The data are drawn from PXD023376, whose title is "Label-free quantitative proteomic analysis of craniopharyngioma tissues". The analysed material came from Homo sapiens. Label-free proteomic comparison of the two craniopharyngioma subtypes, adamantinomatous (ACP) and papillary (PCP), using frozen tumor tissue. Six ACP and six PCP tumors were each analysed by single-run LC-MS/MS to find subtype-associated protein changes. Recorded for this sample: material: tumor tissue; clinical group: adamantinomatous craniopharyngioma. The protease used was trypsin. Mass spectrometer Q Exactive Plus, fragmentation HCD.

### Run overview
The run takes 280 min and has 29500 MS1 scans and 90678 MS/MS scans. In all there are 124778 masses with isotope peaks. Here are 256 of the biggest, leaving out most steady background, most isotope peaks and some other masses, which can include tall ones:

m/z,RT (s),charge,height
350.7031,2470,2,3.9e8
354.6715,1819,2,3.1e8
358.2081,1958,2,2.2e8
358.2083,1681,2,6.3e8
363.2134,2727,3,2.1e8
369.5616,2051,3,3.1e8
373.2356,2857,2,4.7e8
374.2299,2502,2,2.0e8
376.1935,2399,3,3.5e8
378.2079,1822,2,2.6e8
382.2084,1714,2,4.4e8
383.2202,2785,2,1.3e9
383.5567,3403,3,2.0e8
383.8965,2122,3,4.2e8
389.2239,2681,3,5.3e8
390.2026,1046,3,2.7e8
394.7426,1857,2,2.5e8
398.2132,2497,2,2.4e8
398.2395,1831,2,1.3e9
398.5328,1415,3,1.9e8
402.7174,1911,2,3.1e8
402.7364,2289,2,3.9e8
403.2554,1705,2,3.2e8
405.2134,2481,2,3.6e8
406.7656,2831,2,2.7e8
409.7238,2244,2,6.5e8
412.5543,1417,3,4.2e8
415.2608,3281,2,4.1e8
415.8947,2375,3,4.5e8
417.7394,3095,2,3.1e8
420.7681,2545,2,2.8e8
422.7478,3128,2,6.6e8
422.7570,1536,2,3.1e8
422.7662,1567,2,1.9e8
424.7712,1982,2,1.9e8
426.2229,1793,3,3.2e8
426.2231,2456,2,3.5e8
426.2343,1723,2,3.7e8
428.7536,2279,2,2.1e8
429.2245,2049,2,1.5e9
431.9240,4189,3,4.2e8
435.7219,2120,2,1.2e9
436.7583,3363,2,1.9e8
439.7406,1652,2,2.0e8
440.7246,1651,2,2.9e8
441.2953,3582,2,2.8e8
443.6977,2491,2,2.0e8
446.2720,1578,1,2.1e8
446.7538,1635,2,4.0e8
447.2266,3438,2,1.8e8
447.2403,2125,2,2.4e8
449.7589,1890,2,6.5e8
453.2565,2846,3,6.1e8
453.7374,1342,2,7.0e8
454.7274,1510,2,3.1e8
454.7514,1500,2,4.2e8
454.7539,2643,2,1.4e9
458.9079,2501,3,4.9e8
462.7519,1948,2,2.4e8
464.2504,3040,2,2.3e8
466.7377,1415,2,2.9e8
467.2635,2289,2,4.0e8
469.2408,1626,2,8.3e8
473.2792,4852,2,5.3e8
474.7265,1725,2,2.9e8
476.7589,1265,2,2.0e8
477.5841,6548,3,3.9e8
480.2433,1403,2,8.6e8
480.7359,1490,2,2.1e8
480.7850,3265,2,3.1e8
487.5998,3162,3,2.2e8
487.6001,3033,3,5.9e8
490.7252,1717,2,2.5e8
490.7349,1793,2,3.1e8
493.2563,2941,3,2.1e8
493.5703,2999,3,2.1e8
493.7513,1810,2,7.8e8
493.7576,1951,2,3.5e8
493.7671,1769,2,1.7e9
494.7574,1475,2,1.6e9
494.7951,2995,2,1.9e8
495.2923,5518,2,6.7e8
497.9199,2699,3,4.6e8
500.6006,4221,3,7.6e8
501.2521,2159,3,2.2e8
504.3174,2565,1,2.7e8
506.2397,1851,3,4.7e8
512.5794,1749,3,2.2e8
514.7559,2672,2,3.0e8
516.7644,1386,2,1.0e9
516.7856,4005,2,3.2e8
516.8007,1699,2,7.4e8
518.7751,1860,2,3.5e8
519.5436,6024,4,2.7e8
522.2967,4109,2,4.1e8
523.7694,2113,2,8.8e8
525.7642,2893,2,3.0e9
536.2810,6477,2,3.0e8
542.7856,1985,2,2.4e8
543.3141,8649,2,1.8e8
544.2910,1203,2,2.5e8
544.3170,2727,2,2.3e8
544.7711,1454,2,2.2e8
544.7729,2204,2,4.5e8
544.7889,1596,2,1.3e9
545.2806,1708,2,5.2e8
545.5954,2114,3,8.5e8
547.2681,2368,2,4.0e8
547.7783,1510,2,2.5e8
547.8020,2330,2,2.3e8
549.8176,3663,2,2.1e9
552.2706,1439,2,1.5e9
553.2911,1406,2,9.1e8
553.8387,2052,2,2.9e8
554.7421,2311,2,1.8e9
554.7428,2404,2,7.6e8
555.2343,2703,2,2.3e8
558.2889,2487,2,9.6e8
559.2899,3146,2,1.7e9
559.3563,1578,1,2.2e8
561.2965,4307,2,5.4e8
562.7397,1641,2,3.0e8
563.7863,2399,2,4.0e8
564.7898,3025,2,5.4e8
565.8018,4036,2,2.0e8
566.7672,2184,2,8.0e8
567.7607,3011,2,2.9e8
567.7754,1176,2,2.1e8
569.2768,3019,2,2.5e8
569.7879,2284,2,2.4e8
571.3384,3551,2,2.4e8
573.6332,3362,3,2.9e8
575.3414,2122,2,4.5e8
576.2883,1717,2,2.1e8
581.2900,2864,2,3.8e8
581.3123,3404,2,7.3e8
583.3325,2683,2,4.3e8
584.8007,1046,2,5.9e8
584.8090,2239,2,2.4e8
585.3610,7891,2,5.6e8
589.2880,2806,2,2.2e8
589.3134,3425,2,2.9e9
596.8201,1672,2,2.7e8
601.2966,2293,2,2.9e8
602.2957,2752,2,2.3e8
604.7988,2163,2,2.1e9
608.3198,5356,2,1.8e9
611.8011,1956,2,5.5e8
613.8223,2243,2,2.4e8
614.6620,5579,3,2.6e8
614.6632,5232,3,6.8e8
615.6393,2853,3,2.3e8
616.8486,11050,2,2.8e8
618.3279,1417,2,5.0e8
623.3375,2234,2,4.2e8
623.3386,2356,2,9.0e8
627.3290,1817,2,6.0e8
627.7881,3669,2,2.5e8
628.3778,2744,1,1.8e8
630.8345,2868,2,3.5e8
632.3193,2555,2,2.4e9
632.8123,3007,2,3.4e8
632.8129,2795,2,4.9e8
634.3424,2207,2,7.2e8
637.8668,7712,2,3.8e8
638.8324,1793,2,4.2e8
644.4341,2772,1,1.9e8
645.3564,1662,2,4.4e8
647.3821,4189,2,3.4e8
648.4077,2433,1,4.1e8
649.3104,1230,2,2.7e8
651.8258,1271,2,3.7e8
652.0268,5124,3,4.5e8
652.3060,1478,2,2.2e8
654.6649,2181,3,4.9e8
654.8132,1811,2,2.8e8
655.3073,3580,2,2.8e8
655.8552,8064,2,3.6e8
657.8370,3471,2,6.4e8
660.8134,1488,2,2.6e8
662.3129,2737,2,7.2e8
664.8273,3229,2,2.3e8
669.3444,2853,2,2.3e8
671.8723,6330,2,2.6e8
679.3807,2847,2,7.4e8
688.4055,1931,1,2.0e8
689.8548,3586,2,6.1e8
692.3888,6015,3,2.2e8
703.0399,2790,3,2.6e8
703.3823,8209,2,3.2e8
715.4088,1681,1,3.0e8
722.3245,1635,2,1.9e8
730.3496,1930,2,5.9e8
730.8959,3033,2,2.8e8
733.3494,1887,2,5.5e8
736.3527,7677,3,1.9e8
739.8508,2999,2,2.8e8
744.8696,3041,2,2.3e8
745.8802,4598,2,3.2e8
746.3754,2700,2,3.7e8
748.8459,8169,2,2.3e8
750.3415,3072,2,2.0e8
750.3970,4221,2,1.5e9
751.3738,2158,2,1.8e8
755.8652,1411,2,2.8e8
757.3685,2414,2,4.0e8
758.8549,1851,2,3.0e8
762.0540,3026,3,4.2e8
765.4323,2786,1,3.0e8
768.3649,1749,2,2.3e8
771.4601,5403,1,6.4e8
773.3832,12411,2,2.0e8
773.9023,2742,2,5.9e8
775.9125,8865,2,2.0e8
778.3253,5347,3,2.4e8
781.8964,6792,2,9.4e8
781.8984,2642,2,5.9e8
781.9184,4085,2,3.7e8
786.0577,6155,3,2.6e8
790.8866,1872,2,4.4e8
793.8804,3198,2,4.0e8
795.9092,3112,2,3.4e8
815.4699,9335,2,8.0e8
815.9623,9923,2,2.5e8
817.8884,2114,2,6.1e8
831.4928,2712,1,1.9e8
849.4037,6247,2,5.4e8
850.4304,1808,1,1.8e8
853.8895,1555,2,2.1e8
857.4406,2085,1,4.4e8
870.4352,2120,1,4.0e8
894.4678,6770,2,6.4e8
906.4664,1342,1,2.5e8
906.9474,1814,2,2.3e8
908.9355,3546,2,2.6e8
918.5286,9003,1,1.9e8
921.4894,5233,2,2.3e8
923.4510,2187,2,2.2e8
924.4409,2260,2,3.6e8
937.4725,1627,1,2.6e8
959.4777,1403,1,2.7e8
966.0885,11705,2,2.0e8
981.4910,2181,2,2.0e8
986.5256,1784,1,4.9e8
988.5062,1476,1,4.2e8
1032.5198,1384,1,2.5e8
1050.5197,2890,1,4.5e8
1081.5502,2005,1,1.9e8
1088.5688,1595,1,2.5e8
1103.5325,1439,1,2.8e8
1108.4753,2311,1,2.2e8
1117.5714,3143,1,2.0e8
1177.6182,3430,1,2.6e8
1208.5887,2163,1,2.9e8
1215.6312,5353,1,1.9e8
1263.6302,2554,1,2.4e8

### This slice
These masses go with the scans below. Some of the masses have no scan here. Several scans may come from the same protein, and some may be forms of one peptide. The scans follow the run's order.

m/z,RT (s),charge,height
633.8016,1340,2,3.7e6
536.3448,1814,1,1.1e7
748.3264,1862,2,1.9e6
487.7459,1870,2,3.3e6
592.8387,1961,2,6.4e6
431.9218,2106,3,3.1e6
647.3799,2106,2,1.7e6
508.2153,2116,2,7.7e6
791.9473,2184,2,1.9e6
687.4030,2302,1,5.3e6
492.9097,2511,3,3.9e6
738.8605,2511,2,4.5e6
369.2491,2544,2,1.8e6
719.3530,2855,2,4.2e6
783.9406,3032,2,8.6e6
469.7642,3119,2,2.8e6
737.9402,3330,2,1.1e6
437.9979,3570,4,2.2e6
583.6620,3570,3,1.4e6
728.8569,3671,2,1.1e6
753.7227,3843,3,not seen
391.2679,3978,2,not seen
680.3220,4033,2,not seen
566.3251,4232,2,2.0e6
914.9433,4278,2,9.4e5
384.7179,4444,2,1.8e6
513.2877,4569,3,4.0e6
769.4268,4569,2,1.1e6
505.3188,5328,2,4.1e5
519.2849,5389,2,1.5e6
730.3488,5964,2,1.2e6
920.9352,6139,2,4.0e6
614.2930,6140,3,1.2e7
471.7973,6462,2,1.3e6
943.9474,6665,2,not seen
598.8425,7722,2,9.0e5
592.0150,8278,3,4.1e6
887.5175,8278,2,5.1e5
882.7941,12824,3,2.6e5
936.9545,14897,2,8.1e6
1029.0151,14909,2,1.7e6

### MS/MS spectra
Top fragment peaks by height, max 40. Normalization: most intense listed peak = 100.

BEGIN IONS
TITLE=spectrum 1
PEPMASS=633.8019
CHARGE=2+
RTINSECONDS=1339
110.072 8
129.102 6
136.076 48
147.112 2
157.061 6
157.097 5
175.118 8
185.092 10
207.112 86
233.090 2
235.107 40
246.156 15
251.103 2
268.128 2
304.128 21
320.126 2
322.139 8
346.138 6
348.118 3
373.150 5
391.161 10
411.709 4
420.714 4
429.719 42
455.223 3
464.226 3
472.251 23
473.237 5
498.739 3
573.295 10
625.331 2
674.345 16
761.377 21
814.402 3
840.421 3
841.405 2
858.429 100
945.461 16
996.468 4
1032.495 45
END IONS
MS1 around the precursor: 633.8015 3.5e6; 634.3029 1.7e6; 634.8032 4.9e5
Candidate: AYSSPSTTPEAR
Confidence: very high, 99%
Alternative assignments: none in contention
What each peak is: 858.43 = y8, 207.11 = a2, 136.08 = immonium Y, 1032.50 = y10, 429.72 = y8 2+, 235.11 = b2, 472.25 = y4, 761.38 = y7, 304.13 = b3-H2O, 945.46 = y9, 674.35 = y6, 246.16 = y2, 391.16 = b4-H2O, 185.09 = internal SP, 573.30 = y5, 322.14 = b3, 175.12 = y1, 157.10 = internal SP-CO, 473.24 = y9 2+, 420.71 = y8-H2O 2+, 455.22 = y4-NH3, 840.42 = y8-H2O, 464.23 = y9-H2O 2+, 233.09 = internal YS-H2O, 251.10 = internal YS, 841.41 = y8-NH3

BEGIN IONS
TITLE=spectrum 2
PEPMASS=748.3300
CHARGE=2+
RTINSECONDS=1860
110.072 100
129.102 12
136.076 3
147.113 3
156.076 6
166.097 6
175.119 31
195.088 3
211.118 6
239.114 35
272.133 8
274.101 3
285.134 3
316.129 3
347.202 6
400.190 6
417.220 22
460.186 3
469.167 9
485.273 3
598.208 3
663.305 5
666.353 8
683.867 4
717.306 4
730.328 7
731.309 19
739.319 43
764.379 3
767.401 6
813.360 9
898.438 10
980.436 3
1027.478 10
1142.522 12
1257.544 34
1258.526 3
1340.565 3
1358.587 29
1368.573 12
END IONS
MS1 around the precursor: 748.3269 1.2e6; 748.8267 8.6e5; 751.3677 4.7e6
Candidate: HTDDEMTGYVATR
Confidence: very high, 99%
Alternative assignments: none in contention
What each peak is: 110.07 = immonium H, 739.32 = p-H2O 2+, 239.11 = b2, 1257.54 = y11, 175.12 = y1, 1358.59 = y12, 1142.52 = y10, 898.44 = y8, 1027.48 = y9, 469.17 = b4, 666.35 = y6, 347.20 = y3, 767.40 = y7, 211.12 = a2, 136.08 = immonium Y, 598.21 = b5, 1340.57 = y12-H2O

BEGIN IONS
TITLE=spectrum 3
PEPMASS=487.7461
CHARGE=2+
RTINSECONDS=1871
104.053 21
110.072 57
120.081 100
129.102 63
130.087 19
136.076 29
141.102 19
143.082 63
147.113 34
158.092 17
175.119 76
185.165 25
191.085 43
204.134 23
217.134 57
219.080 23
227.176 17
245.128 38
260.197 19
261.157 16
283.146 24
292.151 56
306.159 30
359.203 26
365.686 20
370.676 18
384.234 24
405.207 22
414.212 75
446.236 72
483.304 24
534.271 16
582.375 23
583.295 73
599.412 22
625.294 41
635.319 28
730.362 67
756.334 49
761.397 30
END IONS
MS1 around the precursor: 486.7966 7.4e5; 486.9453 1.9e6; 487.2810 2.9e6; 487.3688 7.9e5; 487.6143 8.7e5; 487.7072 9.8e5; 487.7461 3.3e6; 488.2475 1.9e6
Candidate: FPFHSPSR
Confidence: very high, 99%
Alternative assignments: none in contention
What each peak is: 120.08 = immonium F, 175.12 = y1, 414.21 = y7 2+, 583.30 = y5, 446.24 = y4, 730.36 = y6, 110.07 = immonium H, 217.13 = a2, 292.15 = y5 2+, 245.13 = b2, 359.20 = y3, 283.15 = y5-H2O 2+, 405.21 = y7-H2O 2+, 365.69 = y6 2+, 158.09 = y1-NH3

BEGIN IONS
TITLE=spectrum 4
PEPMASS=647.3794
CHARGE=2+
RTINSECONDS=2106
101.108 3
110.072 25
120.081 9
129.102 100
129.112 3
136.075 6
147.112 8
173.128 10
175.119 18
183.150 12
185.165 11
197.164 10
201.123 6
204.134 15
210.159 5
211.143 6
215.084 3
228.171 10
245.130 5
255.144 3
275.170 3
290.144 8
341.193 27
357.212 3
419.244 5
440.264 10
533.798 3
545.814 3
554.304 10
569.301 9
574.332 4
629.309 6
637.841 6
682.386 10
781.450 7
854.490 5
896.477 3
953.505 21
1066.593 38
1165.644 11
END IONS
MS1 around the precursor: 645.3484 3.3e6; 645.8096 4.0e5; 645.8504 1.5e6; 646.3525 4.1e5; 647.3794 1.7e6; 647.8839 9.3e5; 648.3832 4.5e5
Candidate: KVLGDVIEVHGK
Confidence: very high, 99%
Alternative assignments: none in contention
What each peak is: 129.10 = y1-H2O, 1066.59 = y10, 341.19 = y3, 110.07 = immonium H, 953.51 = y9, 204.13 = y2, 1165.64 = y11, 440.26 = y4, 228.17 = b2, 682.39 = y6, 569.30 = y5, 147.11 = y1, 781.45 = y7, 211.14 = b2-NH3, 210.16 = b2-H2O, 419.24 = b8-NH3 2+, 854.49 = b8, 574.33 = b11 2+, 896.48 = y8, 101.11 = a1, 533.80 = y10 2+, 545.81 = b10 2+

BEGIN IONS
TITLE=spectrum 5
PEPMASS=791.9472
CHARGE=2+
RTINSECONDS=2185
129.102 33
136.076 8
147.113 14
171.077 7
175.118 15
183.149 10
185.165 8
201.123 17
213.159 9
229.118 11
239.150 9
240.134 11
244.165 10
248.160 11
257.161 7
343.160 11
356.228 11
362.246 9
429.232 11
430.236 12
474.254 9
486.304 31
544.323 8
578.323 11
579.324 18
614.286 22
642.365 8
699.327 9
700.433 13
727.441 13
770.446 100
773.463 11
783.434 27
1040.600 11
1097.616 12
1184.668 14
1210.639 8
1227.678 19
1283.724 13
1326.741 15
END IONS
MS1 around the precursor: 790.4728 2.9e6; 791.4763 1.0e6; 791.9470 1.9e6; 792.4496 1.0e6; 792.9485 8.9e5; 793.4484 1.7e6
Candidate: KQVSGPER[Deamidated]TIPITR
Confidence: low, 40%
Alternative assignments: none in contention
What each peak is: 486.30 = y4, 783.43 = p-NH3 2+, 1227.68 = y11, 579.32 = b6-H2O, 1326.74 = y12, 175.12 = y1, 700.43 = y6, 240.13 = b2-NH3, 356.23 = b3, 239.15 = b2-H2O, 1210.64 = y11-NH3, 257.16 = b2

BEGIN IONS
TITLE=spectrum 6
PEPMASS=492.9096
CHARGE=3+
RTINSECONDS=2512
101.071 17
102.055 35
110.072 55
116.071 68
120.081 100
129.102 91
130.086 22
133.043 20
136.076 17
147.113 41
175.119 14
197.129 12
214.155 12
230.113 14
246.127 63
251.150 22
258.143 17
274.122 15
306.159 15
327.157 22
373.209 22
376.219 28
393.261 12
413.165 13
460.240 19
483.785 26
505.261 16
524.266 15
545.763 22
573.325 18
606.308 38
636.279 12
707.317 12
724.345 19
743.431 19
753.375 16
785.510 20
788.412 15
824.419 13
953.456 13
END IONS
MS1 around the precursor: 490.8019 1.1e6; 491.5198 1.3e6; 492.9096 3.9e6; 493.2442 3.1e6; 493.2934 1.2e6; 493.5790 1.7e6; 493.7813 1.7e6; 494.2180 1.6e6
Candidate: C[Carbamidomethyl]LIHEAFTETQK
Confidence: very high, 99%
Alternative assignments: none in contention
What each peak is: 120.08 = immonium F, 129.10 = y1-H2O, 246.13 = a2, 110.07 = immonium H, 147.11 = y1, 606.31 = y5, 102.06 = immonium E, 376.22 = y3, 327.16 = b5 2+, 251.15 = internal IH, 130.09 = y1-NH3, 545.76 = y9 2+, 133.04 = a1, 724.35 = b6, 101.07 = immonium Q, 258.14 = y2-NH3, 505.26 = y4, 753.38 = y6, 274.12 = b2, 524.27 = b4, 230.11 = internal TQ, 824.42 = y7, 953.46 = y8

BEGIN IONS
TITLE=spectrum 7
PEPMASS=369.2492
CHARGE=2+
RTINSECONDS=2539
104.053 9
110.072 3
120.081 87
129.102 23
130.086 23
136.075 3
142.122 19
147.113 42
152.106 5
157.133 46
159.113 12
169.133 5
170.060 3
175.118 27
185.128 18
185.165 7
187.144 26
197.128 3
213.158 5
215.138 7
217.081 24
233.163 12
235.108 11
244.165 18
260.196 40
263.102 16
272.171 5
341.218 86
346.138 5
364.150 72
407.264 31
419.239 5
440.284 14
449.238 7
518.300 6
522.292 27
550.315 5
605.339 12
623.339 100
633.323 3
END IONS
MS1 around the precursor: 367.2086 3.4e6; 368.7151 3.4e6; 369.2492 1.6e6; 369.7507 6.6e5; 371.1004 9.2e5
Candidate: ALLVPPK
Confidence: very high, 99%
Alternative assignments: none in contention
What each peak is: 341.22 = y3, 157.13 = a2, 147.11 = y1, 407.26 = internal LVPP, 130.09 = y1-NH3, 129.10 = y1-H2O, 185.13 = b2, 244.17 = y2, 440.28 = y4

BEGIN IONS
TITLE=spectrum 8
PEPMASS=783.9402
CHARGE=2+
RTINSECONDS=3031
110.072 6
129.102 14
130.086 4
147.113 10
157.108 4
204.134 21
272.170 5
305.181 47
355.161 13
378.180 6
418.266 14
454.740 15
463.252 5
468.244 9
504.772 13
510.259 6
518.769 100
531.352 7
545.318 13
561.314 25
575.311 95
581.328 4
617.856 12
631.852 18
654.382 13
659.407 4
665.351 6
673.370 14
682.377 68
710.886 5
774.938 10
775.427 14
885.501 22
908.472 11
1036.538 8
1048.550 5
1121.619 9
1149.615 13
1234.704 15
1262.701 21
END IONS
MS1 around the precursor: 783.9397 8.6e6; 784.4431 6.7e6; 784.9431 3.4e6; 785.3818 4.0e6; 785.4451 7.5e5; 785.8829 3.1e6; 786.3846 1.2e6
Candidate: RQLFHPEQLITGK
Confidence: moderate, 70%
Alternative assignments: RQIFHPEQLITGK, very low, 30%
Leucine and isoleucine cannot be told apart here.
What each peak is for the leading candidate: 518.77 = b8 2+, 575.31 = b9 2+, 682.38 = b5, 305.18 = y3, 885.50 = y8, 1262.70 = b10, 204.13 = y2, 631.85 = b10 2+, 1234.70 = a10, 454.74 = b7 2+, 775.43 = p-NH3 2+, 418.27 = y4, 129.10 = y1-H2O, 673.37 = b11-H2O 2+, 355.16 = internal PEQ, 1149.62 = b9, 545.32 = b4, 654.38 = a5, 908.47 = b7, 147.11 = y1, 774.94 = p-H2O 2+, 468.24 = internal PEQL, 1121.62 = a9, 1036.54 = b8, 531.35 = y5, 510.26 = b8-NH3 2+, 110.07 = immonium H, 665.35 = b5-NH3, 710.89 = b12 2+, 581.33 = internal PEQLI, 659.41 = y6, 130.09 = y1-NH3

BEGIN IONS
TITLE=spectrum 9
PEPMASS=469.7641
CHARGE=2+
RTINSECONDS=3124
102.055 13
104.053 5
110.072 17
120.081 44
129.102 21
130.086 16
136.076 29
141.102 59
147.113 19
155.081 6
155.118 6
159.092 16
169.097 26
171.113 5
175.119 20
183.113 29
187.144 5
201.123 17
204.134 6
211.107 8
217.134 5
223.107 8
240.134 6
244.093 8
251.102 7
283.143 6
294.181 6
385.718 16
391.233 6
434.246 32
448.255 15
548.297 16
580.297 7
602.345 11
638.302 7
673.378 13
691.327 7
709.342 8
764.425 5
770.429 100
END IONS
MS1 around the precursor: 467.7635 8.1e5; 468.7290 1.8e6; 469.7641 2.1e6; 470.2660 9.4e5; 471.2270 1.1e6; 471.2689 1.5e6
Candidate: APPAALWGR
Confidence: very high, 99%
Alternative assignments: none in contention
What each peak is: 770.43 = y7, 141.10 = a2, 434.25 = y8 2+, 169.10 = b2, 175.12 = y1, 385.72 = y7 2+, 159.09 = immonium W, 673.38 = y6, 602.35 = y5, 240.13 = internal PAA

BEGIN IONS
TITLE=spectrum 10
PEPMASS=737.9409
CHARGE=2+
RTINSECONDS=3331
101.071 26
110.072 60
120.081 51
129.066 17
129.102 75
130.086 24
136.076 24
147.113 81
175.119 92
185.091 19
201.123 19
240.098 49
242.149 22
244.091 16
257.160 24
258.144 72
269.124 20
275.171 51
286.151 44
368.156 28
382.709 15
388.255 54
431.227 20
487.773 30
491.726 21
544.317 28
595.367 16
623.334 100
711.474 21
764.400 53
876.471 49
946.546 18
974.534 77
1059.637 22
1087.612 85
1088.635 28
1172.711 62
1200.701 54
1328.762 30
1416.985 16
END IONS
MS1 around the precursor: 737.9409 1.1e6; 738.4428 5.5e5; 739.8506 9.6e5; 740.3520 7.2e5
Candidate: ERPPGQVPLIIQK
Confidence: very high, 99%
Alternative assignments: none in contention
What each peak is: 1087.61 = b10, 147.11 = y1, 974.53 = b9, 129.10 = y1-H2O, 258.14 = y2-NH3, 1172.71 = y11-NH3, 388.26 = y3, 1200.70 = b11, 764.40 = b7, 275.17 = y2, 286.15 = b2, 487.77 = b9 2+, 1328.76 = b12, 544.32 = b10 2+, 101.07 = immonium Q, 130.09 = y1-NH3, 257.16 = y2-H2O, 242.15 = internal IQ, 711.47 = y6, 431.23 = b8 2+, 269.12 = b2-NH3, 946.55 = a9, 595.37 = y11 2+, 382.71 = b7 2+

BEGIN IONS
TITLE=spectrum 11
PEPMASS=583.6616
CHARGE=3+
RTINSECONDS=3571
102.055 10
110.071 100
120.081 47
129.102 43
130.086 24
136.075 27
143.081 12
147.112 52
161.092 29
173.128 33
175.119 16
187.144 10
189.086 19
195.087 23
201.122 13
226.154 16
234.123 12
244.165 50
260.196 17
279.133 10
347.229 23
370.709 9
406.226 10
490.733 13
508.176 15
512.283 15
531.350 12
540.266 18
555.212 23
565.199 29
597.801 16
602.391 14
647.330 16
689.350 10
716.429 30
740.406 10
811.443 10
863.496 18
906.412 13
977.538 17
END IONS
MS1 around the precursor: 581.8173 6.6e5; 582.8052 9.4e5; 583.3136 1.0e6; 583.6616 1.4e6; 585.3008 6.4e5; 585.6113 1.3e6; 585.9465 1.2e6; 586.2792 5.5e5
Candidate: LTHNEFTITHVIVPK
Confidence: high, 90%
Alternative assignments: none in contention
What each peak is: 110.07 = immonium H, 147.11 = y1, 244.17 = y2, 120.08 = immonium F, 129.10 = y1-H2O, 130.09 = y1-NH3, 226.15 = y2-H2O, 597.80 = b10 2+, 647.33 = b11 2+, 512.28 = y13 3+, 187.14 = a2, 102.06 = immonium E

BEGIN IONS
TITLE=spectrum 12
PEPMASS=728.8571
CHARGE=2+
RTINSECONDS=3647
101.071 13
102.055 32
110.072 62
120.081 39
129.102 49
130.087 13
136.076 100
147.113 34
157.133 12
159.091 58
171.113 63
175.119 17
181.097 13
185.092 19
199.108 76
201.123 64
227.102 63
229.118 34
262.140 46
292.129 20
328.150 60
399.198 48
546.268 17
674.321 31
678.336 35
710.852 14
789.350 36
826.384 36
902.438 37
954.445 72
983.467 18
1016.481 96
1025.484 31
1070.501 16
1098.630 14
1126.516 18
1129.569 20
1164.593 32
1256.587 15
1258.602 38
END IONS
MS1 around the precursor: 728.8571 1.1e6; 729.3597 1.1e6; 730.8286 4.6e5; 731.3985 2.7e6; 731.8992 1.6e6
Candidate: TPELNLDQFHDK
Confidence: very high, 99%
Alternative assignments: none in contention
What each peak is: 1016.48 = y8, 199.11 = b2, 201.12 = internal LD-CO, 171.11 = a2, 227.10 = internal PE, 110.07 = immonium H, 328.15 = b3, 129.10 = y1-H2O, 399.20 = y3, 262.14 = y2, 120.08 = immonium F, 1258.60 = y10, 902.44 = y7, 789.35 = y6, 678.34 = y11 2+, 147.11 = y1, 229.12 = internal LD, 102.06 = immonium E, 674.32 = y5, 1129.57 = y9, 546.27 = y4, 181.10 = b2-H2O, 101.07 = immonium Q, 130.09 = y1-NH3

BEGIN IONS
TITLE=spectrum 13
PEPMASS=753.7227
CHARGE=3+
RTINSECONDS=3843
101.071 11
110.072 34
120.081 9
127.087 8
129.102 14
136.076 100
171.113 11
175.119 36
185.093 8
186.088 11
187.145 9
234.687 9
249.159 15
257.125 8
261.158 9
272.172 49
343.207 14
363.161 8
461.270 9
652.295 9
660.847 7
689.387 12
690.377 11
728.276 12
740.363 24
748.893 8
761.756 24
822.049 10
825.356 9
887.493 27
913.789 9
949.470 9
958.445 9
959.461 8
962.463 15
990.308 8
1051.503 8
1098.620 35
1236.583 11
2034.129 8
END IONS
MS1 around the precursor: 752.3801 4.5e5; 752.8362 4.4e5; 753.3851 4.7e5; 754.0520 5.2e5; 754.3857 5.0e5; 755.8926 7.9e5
Candidate: QQPHDHVITSANLQDLSLGGK at M+1
Confidence: low, 60%
Alternative assignments: none in contention
What each peak is: 110.07 = immonium H, 129.10 = y1-H2O, 689.39 = y7, 101.07 = a1, 825.36 = b7-NH3, 461.27 = y5, 261.16 = y3, 363.16 = b6-H2O 2+, 257.13 = b2

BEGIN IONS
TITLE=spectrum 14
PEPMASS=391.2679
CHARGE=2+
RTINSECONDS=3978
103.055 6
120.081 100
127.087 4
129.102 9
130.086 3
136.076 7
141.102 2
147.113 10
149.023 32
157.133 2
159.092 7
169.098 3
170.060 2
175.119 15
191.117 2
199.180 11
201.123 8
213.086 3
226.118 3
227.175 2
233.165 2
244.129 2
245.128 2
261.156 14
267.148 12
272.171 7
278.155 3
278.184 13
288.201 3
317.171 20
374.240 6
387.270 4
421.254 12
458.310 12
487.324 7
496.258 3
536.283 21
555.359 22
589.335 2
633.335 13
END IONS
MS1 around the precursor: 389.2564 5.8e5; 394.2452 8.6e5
Candidate: LLPAVLR
Confidence: very high, 98%
Alternative assignments: none in contention
What each peak is: 555.36 = y5, 175.12 = y1, 278.18 = y5 2+, 458.31 = y4, 199.18 = a2, 387.27 = y3, 288.20 = y2, 227.18 = b2

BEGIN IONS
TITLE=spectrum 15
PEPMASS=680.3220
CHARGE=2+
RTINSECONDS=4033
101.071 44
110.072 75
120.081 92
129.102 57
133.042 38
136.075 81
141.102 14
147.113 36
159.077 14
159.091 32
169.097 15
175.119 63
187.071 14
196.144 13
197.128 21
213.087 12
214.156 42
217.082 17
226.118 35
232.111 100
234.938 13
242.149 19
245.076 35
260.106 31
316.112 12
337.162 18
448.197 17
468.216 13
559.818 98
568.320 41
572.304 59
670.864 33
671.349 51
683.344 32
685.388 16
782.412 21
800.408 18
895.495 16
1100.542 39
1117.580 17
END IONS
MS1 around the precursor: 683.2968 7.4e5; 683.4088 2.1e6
Candidate: C[Carbamidomethyl]VNWDLPQEAK
Confidence: very high, 99%
Alternative assignments: none in contention
What each peak is: 232.11 = a2, 572.30 = y5, 129.10 = y1-H2O, 101.07 = immonium Q, 1100.54 = y9, 133.04 = a1, 147.11 = y1, 159.09 = immonium W, 260.11 = b2, 800.41 = y7, 685.39 = y6

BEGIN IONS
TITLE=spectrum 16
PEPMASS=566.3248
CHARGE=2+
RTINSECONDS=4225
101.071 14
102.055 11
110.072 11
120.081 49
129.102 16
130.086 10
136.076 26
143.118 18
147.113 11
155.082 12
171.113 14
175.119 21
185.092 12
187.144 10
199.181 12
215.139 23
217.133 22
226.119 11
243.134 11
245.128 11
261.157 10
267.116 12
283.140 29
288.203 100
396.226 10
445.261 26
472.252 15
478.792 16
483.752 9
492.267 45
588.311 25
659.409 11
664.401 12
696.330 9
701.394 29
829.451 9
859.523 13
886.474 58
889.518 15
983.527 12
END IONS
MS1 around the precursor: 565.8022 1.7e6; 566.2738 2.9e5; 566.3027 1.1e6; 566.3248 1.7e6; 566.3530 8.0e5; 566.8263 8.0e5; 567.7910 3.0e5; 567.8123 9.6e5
Candidate: LEPQGLLYAK
Confidence: low, 60%
Alternative assignments: none in contention
What each peak is: 445.26 = y8 2+, 136.08 = immonium Y, 215.14 = a2, 129.10 = y1-H2O, 889.52 = y8, 101.07 = immonium Q, 664.40 = y6, 102.06 = immonium E, 147.11 = y1, 243.13 = b2, 130.09 = y1-NH3
Further peaks fit a co-eluting peptide: FPGQLNADLR, 2+, precursor 565.80. Ions: 175.12 = y1, 245.13 = b2, 288.20 = y2, 588.31 = y5, 701.39 = y6, 829.45 = y7, 886.47 = y8, 983.53 = y9

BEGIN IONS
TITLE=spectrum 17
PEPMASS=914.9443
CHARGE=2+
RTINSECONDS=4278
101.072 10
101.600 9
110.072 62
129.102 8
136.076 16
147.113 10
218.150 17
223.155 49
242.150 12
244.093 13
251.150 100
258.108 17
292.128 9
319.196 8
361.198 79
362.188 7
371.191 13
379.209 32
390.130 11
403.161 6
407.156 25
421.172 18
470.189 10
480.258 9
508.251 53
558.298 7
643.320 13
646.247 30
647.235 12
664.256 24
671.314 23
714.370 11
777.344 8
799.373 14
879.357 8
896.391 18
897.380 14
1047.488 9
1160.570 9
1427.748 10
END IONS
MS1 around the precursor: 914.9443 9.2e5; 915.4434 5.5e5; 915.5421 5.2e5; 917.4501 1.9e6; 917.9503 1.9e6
Candidate: EANSPGIINQWQQESK
Confidence: high, 90%
Alternative assignments: none in contention
What each peak is: 714.37 = y12 2+, 1427.75 = y12, 101.07 = immonium Q, 147.11 = y1, 1160.57 = y9, 1047.49 = y8, 129.10 = y1-H2O

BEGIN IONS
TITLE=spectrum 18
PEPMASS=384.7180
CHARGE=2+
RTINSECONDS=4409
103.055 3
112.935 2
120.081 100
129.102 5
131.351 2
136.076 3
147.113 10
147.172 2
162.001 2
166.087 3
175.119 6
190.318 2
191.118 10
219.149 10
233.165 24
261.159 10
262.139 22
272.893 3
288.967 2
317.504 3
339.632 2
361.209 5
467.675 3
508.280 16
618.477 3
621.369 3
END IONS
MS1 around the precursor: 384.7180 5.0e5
Candidate: no confident match

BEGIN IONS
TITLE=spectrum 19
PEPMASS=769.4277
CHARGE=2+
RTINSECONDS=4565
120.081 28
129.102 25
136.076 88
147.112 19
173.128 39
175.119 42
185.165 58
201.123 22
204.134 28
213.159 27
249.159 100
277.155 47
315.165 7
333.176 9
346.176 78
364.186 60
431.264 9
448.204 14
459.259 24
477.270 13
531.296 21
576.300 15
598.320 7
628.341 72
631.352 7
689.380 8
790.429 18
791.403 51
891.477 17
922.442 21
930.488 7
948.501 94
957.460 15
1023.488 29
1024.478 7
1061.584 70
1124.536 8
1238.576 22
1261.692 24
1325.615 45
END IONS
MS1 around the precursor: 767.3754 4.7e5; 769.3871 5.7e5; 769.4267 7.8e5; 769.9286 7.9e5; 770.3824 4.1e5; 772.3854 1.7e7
Candidate: LYSILGTTLKDEGK
Confidence: very high, 99%
Alternative assignments: none in contention
What each peak is: 249.16 = a2, 948.50 = y9, 136.08 = immonium Y, 346.18 = b3-H2O, 1061.58 = y10, 364.19 = b3, 277.16 = b2, 173.13 = internal SI-CO, 204.13 = y2, 129.10 = y1-H2O, 1261.69 = y12, 459.26 = b4-H2O, 201.12 = internal SI, 531.30 = y10 2+, 147.11 = y1, 790.43 = y7, 891.48 = y8, 576.30 = y5, 448.20 = y4, 477.27 = b4, 333.18 = y3, 689.38 = y6, 930.49 = y9-H2O, 631.35 = y12 2+, 315.17 = y3-H2O

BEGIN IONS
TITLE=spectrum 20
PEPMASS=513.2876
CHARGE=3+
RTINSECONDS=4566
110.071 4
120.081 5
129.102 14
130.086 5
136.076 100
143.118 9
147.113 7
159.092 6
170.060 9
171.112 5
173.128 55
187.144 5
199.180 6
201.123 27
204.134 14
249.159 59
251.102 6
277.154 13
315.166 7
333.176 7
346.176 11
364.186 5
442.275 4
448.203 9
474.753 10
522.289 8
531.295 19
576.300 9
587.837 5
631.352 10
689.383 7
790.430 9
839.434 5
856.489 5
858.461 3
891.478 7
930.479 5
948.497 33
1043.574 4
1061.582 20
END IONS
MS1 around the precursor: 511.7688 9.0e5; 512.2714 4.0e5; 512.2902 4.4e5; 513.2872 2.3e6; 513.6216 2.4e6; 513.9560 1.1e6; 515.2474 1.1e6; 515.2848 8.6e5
Same neutral mass as scan 19, in a different charge state and at about the same time. The peaks in common include scan 19's y5, y6, y7, y8, y9, y10, y10 2+ and y12 2+.
Candidate: LYSILGTTLKDEGK
Confidence: very high, 99%
Alternative assignments: none in contention
What each peak is: 136.08 = immonium Y, 249.16 = a2, 173.13 = internal SI-CO, 948.50 = y9, 201.12 = internal SI, 1061.58 = y10, 531.30 = y10 2+, 129.10 = y1-H2O, 204.13 = y2, 277.15 = b2, 346.18 = b3-H2O, 631.35 = y12 2+, 474.75 = y9 2+, 143.12 = internal LG-CO, 790.43 = y7, 576.30 = y5, 448.20 = y4, 522.29 = y10-H2O 2+, 891.48 = y8, 333.18 = y3, 147.11 = y1, 689.38 = y6, 315.17 = y3-H2O, 251.10 = internal YS, 171.11 = internal LG, 364.19 = b3, 930.48 = y9-H2O, 130.09 = y1-NH3, 587.84 = y11 2+, 1043.57 = y10-H2O

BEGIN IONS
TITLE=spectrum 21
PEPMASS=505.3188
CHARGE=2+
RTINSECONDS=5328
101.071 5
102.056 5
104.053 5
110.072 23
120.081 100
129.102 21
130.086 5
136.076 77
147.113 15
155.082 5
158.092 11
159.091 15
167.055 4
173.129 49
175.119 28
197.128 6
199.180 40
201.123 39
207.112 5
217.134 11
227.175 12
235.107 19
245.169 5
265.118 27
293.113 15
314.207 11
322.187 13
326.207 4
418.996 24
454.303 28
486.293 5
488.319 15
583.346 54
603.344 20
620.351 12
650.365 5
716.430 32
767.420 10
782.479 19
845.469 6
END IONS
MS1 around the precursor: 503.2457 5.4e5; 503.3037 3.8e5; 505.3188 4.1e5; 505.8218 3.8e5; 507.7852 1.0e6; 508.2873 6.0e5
Candidate: TVLIPPELK
Confidence: very high, 99%
Alternative assignments: none in contention
What each peak is: 583.35 = y5, 173.13 = a2, 201.12 = b2, 129.10 = y1-H2O, 147.11 = y1, 314.21 = b3, 130.09 = y1-NH3, 102.06 = immonium E, 486.29 = y4

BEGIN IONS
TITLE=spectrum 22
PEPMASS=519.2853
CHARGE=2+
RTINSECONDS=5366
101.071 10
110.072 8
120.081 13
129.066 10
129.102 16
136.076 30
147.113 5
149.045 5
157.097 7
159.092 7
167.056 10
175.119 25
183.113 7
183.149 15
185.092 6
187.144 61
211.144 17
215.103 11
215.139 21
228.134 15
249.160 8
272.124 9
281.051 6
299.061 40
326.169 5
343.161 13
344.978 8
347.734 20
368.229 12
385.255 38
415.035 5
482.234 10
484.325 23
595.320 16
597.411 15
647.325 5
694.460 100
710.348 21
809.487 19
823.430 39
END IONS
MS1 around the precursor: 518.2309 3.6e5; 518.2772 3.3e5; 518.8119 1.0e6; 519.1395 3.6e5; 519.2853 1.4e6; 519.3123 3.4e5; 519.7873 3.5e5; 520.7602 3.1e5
Candidate: TLLDISGYR
Confidence: very high, 99%
Alternative assignments: none in contention
What each peak is: 187.14 = a2, 823.43 = y7, 136.08 = immonium Y, 175.12 = y1, 215.14 = b2, 710.35 = y6, 595.32 = y5, 482.23 = y4
Further peaks fit a co-eluting peptide: AGVDPLVPLR, 2+, precursor 518.81. Ions: 129.07 = b2, 228.13 = b3, 343.16 = b4, 385.26 = y3, 484.33 = y4, 597.41 = y5, 694.46 = y6, 809.49 = y7

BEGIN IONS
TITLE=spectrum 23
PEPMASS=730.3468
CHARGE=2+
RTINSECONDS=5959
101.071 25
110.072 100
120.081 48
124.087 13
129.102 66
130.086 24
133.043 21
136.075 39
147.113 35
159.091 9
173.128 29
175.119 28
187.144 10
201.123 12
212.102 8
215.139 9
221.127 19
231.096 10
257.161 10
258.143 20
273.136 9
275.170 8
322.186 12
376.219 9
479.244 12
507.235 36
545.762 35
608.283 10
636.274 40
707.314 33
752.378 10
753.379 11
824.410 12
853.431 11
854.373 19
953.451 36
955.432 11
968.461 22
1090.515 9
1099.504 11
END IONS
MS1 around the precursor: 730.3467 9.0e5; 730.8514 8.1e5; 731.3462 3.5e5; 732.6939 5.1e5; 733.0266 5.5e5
Relative to scan 6, the neutral mass is about 17.03 Da lighter. The peaks in common include that scan's y1, y3, y6, y7, y8 and y9 2+. Shifted by that mass: scan 6's b4 to 507.24, b6 to 707.31.
Candidate: C[Pyro-carbamidomethyl]LIHEAFTETQK
Confidence: moderate, 70%
Alternative assignments: none in contention
What each peak is: 110.07 = immonium H, 129.10 = y1-H2O, 120.08 = immonium F, 636.27 = b5, 507.24 = b4, 953.45 = y8, 545.76 = y9 2+, 147.11 = y1, 707.31 = b6, 101.07 = immonium Q, 130.09 = y1-NH3, 258.14 = y2-NH3, 854.37 = b7, 479.24 = a4, 824.41 = y7, 753.38 = y6, 955.43 = b8, 608.28 = a5, 231.10 = internal TE, 257.16 = y2-H2O, 376.22 = y3, 1090.52 = y9, 275.17 = y2

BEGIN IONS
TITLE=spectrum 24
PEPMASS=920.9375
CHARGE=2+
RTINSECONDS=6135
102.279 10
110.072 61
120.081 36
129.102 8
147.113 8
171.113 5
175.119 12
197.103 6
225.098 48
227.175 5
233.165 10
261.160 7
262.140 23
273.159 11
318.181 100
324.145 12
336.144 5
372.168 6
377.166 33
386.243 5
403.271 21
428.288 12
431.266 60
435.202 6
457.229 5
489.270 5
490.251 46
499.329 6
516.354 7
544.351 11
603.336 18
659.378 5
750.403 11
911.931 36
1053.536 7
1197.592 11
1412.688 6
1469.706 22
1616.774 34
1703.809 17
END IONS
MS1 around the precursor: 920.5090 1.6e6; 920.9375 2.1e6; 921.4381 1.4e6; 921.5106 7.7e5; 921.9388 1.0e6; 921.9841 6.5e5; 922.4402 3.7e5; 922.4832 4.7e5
Candidate: HSFGGGTGSGFTSLLMER
Confidence: high, 90%
Alternative assignments: none in contention
What each peak is: 110.07 = immonium H, 225.10 = b2, 120.08 = immonium F, 911.93 = p-H2O 2+, 1616.77 = y16, 1469.71 = y15, 1703.81 = y17, 175.12 = y1, 1197.59 = y11, 1053.54 = y9, 1412.69 = y14, 197.10 = a2, 435.20 = y3, 372.17 = b3, 227.18 = internal LL

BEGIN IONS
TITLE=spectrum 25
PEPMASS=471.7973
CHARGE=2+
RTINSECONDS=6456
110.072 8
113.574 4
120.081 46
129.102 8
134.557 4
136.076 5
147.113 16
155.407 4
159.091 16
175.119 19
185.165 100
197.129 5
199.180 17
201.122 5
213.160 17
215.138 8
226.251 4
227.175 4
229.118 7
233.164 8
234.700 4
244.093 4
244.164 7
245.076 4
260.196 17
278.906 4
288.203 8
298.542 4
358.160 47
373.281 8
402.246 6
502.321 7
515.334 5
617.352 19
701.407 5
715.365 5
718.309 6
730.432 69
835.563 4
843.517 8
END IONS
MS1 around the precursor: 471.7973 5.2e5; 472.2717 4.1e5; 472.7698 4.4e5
Candidate: VLLDEILK
Confidence: moderate, 70%
Alternative assignments: VIIDELIK, very low, 30%
Leucine and isoleucine cannot be told apart here.
What each peak is for the leading candidate: 185.17 = a2, 730.43 = y6, 358.16 = internal LDE, 617.35 = y5, 199.18 = internal LL-CO, 213.16 = b2, 260.20 = y2, 147.11 = y1, 373.28 = y3, 129.10 = y1-H2O, 843.52 = y7, 229.12 = internal LD, 502.32 = y4, 201.12 = internal LD-CO, 227.18 = internal LL, 245.08 = internal DE

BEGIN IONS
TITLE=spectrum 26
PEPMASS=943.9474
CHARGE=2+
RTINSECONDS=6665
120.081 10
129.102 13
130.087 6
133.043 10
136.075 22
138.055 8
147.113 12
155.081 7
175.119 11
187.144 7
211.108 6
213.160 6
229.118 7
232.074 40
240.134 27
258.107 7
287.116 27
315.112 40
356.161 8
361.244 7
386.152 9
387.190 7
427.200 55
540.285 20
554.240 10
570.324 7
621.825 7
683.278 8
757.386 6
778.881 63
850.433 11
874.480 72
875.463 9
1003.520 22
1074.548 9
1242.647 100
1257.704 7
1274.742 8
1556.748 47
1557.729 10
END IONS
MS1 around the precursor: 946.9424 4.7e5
Candidate: AC[Carbamidomethyl]VPGC[Carbamidomethyl]PAAEPSPASFLR
Confidence: high, 90%
Alternative assignments: none in contention
What each peak is: 1242.65 = y12, 874.48 = y8, 778.88 = y15 2+, 1556.75 = y15, 232.07 = b2, 315.11 = internal PGC[Carbamidomethyl], 240.13 = internal PAA, 1003.52 = y9, 175.12 = y1, 554.24 = internal PGC[Carbamidomethyl]PAA, 120.08 = immonium F, 133.04 = immonium C(cam), 1074.55 = y10, 386.15 = internal GC[Carbamidomethyl]PA, 621.83 = y12 2+, 155.08 = internal PG

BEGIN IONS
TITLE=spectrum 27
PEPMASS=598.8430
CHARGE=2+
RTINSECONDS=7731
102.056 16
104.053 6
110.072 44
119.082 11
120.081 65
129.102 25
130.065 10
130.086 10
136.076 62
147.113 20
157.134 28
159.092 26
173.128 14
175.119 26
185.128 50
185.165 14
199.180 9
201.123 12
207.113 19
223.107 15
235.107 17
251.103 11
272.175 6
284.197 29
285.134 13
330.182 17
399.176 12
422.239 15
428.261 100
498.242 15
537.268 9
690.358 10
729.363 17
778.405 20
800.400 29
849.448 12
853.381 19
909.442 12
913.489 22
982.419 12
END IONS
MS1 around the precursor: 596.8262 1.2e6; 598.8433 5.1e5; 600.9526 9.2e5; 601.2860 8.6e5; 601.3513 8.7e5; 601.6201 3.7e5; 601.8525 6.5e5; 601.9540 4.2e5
Candidate: ALVLAWDPGVR
Confidence: very high, 99%
Alternative assignments: none in contention
What each peak is: 428.26 = y4, 185.13 = b2, 284.20 = b3, 800.40 = y7, 157.13 = a2, 159.09 = immonium W, 175.12 = y1, 913.49 = y8, 729.36 = y6

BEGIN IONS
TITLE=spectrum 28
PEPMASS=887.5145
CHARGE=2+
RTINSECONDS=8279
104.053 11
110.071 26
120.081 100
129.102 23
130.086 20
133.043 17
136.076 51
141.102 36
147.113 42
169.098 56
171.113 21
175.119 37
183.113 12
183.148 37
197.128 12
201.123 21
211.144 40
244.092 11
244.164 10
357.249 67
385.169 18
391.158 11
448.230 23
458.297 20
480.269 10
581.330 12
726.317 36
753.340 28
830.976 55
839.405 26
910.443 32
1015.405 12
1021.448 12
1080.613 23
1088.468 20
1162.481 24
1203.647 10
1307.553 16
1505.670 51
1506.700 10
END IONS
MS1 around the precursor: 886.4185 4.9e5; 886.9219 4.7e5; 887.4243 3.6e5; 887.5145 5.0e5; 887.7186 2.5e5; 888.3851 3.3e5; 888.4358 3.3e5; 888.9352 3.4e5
Candidate: IPLQELHQMILTPIK
Confidence: very high, 99%
Alternative assignments: none in contention
What each peak is: 357.25 = y3, 830.98 = y14 2+, 147.11 = y1, 211.14 = b2, 183.15 = a2, 110.07 = immonium H, 129.10 = y1-H2O, 1080.61 = y9, 458.30 = y4, 130.09 = y1-NH3, 581.33 = b5, 104.05 = immonium M, 1203.65 = b10, 480.27 = b8 2+

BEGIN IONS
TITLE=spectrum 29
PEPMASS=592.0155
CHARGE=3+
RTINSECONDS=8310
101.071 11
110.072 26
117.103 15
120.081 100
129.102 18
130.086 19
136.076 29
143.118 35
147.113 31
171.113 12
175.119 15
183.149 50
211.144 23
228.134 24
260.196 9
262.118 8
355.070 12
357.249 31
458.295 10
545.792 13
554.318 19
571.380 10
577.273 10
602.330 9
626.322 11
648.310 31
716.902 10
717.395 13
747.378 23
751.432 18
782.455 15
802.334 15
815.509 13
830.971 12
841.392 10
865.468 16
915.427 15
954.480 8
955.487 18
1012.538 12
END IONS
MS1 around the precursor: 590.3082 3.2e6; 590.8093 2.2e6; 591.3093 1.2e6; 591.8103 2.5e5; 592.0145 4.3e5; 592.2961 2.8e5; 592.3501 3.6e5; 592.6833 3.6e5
The same neutral mass as scan 28, at another charge. Shared peaks include scan 28's b2, y1, y3, y4 and y14 2+.
Candidate: IPLQELHQMILTPIK
Confidence: very high, 99%
Alternative assignments: none in contention
What each peak is: 183.15 = a2, 147.11 = y1, 357.25 = y3, 110.07 = immonium H, 211.14 = b2, 130.09 = y1-NH3, 554.32 = y14 3+, 129.10 = y1-H2O, 782.46 = y13 2+, 717.40 = y12-NH3 2+, 545.79 = b9 2+, 815.51 = y7, 830.97 = y14 2+, 101.07 = immonium Q, 458.30 = y4, 716.90 = y12-H2O 2+, 571.38 = y5, 260.20 = y2, 602.33 = b10 2+

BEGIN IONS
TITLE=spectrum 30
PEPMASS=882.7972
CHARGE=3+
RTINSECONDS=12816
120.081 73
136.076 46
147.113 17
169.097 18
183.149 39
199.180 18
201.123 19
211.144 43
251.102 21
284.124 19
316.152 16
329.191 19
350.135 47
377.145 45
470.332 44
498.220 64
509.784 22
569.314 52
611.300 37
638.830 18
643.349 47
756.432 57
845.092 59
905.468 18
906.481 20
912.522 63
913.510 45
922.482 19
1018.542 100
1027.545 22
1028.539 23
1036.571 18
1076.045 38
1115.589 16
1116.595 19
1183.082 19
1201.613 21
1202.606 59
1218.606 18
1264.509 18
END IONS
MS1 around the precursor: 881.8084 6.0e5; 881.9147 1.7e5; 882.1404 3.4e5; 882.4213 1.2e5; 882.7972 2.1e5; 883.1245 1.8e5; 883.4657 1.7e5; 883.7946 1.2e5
Candidate: not identified

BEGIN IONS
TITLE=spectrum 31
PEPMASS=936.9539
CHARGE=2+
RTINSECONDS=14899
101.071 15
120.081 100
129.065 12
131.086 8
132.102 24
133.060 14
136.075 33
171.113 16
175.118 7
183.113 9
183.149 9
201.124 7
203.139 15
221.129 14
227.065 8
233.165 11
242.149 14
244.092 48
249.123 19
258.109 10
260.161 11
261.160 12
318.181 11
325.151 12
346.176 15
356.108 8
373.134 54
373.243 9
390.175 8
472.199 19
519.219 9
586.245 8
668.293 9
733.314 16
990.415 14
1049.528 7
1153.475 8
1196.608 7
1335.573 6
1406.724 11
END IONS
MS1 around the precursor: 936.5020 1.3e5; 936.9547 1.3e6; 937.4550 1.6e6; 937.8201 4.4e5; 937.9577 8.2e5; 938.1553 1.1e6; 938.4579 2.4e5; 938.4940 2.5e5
Candidate: DQEVNFQEYVTFLGAL
Confidence: very high, 99%
Alternative assignments: none in contention
What each peak is: 120.08 = immonium F, 373.13 = b3, 244.09 = b2, 136.08 = immonium Y, 132.10 = y1, 472.20 = b4, 249.12 = internal TF, 733.31 = b6, 171.11 = internal LG, 101.07 = immonium Q, 203.14 = y2, 242.15 = y3-H2O, 221.13 = internal TF-CO, 990.42 = b8, 129.07 = internal GA, 261.16 = internal FL, 260.16 = y3, 318.18 = internal FLG, 233.17 = internal FL-CO, 258.11 = internal QE, 183.11 = internal VT-H2O, 519.22 = internal NFQE, 373.24 = y4, 1153.48 = b9, 227.07 = b2-NH3, 356.11 = b3-NH3, 586.25 = b5, 390.18 = internal NFQ, 201.12 = internal VT, 1335.57 = b11-H2O

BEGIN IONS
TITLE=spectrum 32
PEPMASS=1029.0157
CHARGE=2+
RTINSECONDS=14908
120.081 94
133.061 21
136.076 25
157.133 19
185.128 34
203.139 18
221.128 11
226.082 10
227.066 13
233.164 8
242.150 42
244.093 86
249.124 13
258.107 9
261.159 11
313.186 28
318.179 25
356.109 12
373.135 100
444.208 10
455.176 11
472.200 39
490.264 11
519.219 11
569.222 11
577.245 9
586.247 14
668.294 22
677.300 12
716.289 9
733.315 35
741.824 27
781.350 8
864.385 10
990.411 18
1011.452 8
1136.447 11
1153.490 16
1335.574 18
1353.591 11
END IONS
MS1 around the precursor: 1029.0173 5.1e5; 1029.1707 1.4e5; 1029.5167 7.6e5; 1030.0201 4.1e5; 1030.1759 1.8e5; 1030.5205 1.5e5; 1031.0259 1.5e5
Compared with scan 31, the neutral mass is about 184.12 Da heavier. The peaks in common include scan 31's b2, b3, b4, b5, b6, b8, b9 and y2.
Candidate: DQEVNFQEYVTFLGALAL
Confidence: very high, 99%
Alternative assignments: none in contention
What each peak is: 373.14 = b3, 120.08 = immonium F, 244.09 = b2, 242.15 = internal LGA, 472.20 = b4, 733.32 = b6, 185.13 = y2-H2O, 313.19 = internal GALA, 136.08 = immonium Y, 318.18 = internal FLG, 990.41 = b8, 203.14 = y2, 1335.57 = b11-H2O, 1153.49 = b9, 586.25 = b5, 249.12 = internal TF, 227.07 = b2-NH3, 356.11 = b3-NH3, 221.13 = internal TF-CO, 569.22 = b5-NH3, 1136.45 = b9-NH3, 261.16 = internal FL, 519.22 = internal NFQE, 1353.59 = b11, 455.18 = b4-NH3, 226.08 = b2-H2O, 444.21 = a4, 258.11 = internal QE, 716.29 = b6-NH3, 233.16 = internal FL-CO

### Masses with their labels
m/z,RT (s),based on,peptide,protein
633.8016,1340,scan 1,AYSSPSTTPEAR,SAMD4A
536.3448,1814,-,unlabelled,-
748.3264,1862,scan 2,HTDDEMTGYVATR,MAPK14
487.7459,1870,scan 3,FPFHSPSR,CRYAB
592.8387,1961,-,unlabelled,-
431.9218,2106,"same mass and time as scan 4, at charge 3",KVLGDVIEVHGK,CRYAB
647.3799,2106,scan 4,KVLGDVIEVHGK,CRYAB
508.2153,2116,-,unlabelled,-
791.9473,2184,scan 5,KQVSGPER[Deamidated]TIPITR (only a guess),"CRYAB, if the peptide is right"
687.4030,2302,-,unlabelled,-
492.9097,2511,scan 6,C[Carbamidomethyl]LIHEAFTETQK,SAMD4A
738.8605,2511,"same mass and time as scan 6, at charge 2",C[Carbamidomethyl]LIHEAFTETQK,SAMD4A
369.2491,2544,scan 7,ALLVPPK,SH3PXD2B
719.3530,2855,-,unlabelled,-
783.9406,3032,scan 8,RQLFHPEQLITGK (I or L uncertain),TUBA1A (or a close relative)
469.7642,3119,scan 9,APPAALWGR,SYDE1
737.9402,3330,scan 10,ERPPGQVPLIIQK,SYDE1
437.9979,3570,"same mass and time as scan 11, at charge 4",LTHNEFTITHVIVPK,STAMBPL1
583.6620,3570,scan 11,LTHNEFTITHVIVPK,STAMBPL1
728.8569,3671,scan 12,TPELNLDQFHDK,CANX
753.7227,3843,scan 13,QQPHDHVITSANLQDLSLGGK at M+1 (uncertain),"RUNDC1, if the peptide is right"
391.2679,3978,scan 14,LLPAVLR,SBF1
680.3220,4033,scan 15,C[Carbamidomethyl]VNWDLPQEAK,PIK3C3
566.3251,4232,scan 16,LEPQGLLYAK (uncertain),"SYDE1, if the peptide is right"
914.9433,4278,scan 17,EANSPGIINQWQQESK,SAMD4A
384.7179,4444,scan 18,unlabelled,-
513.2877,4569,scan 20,LYSILGTTLKDEGK,WDR1
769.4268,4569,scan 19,LYSILGTTLKDEGK,WDR1
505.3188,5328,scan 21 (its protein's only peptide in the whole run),TVLIPPELK,DNAI4 (rests on one peptide)
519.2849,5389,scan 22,TLLDISGYR,SAMD4A
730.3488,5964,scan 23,C[Pyro-carbamidomethyl]LIHEAFTETQK (uncertain),"SAMD4A, if the peptide is right"
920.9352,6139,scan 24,HSFGGGTGSGFTSLLMER,TUBA1A (or a close relative)
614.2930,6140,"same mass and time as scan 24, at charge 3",HSFGGGTGSGFTSLLMER,TUBA1A (or a close relative)
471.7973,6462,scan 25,VLLDEILK (I or L uncertain),RUNDC1 (or a close relative)
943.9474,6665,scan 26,AC[Carbamidomethyl]VPGC[Carbamidomethyl]PAAEPSPASFLR,SBF1
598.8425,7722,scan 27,ALVLAWDPGVR,SYDE1
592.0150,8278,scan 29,IPLQELHQMILTPIK,SAMD4A
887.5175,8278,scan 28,IPLQELHQMILTPIK,SAMD4A
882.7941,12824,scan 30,unlabelled,-
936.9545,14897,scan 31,DQEVNFQEYVTFLGAL,S100A6
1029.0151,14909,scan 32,DQEVNFQEYVTFLGALAL,S100A6

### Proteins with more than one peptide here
- Scans 1, 6, 17, 22, 28 and 29: 5 peptides of Protein Smaug homolog 1 (SAMD4A, Q9UPU9). These scans cover residues 61-76, 402-428, 528-539 and 560-568 of its 718 residues. Scan 23 may belong here too.
- Scans 3 and 4: 2 peptides of Alpha-crystallin B chain (CRYAB, P02511). These scans cover residues 15-22 and 92-103 of its 175 residues. Scan 5 may belong here too.
- Scans 8 and 24: 2 peptides of Tubulin alpha-1A chain (TUBA1A, Q71U36). These scans cover residues 84-96 and 139-156 of its 451 residues. Each could also come from a close relative.
- Scans 9, 10 and 27: 3 peptides of Rho GTPase-activating protein SYDE1 (SYDE1, Q6ZW31). These scans cover residues 259-267, 331-341 and 407-419 of its 735 residues. Scan 16 may belong here too.
- Scans 14 and 26: 2 peptides of Myotubularin-related protein 5 (SBF1, O95248). These scans cover residues 585-591 and 1370-1387 of its 1868 residues.
- Scans 31 and 32: 2 peptides of Protein S100-A6 (S100A6, P06703). These scans cover residues 65-82 of its 90 residues.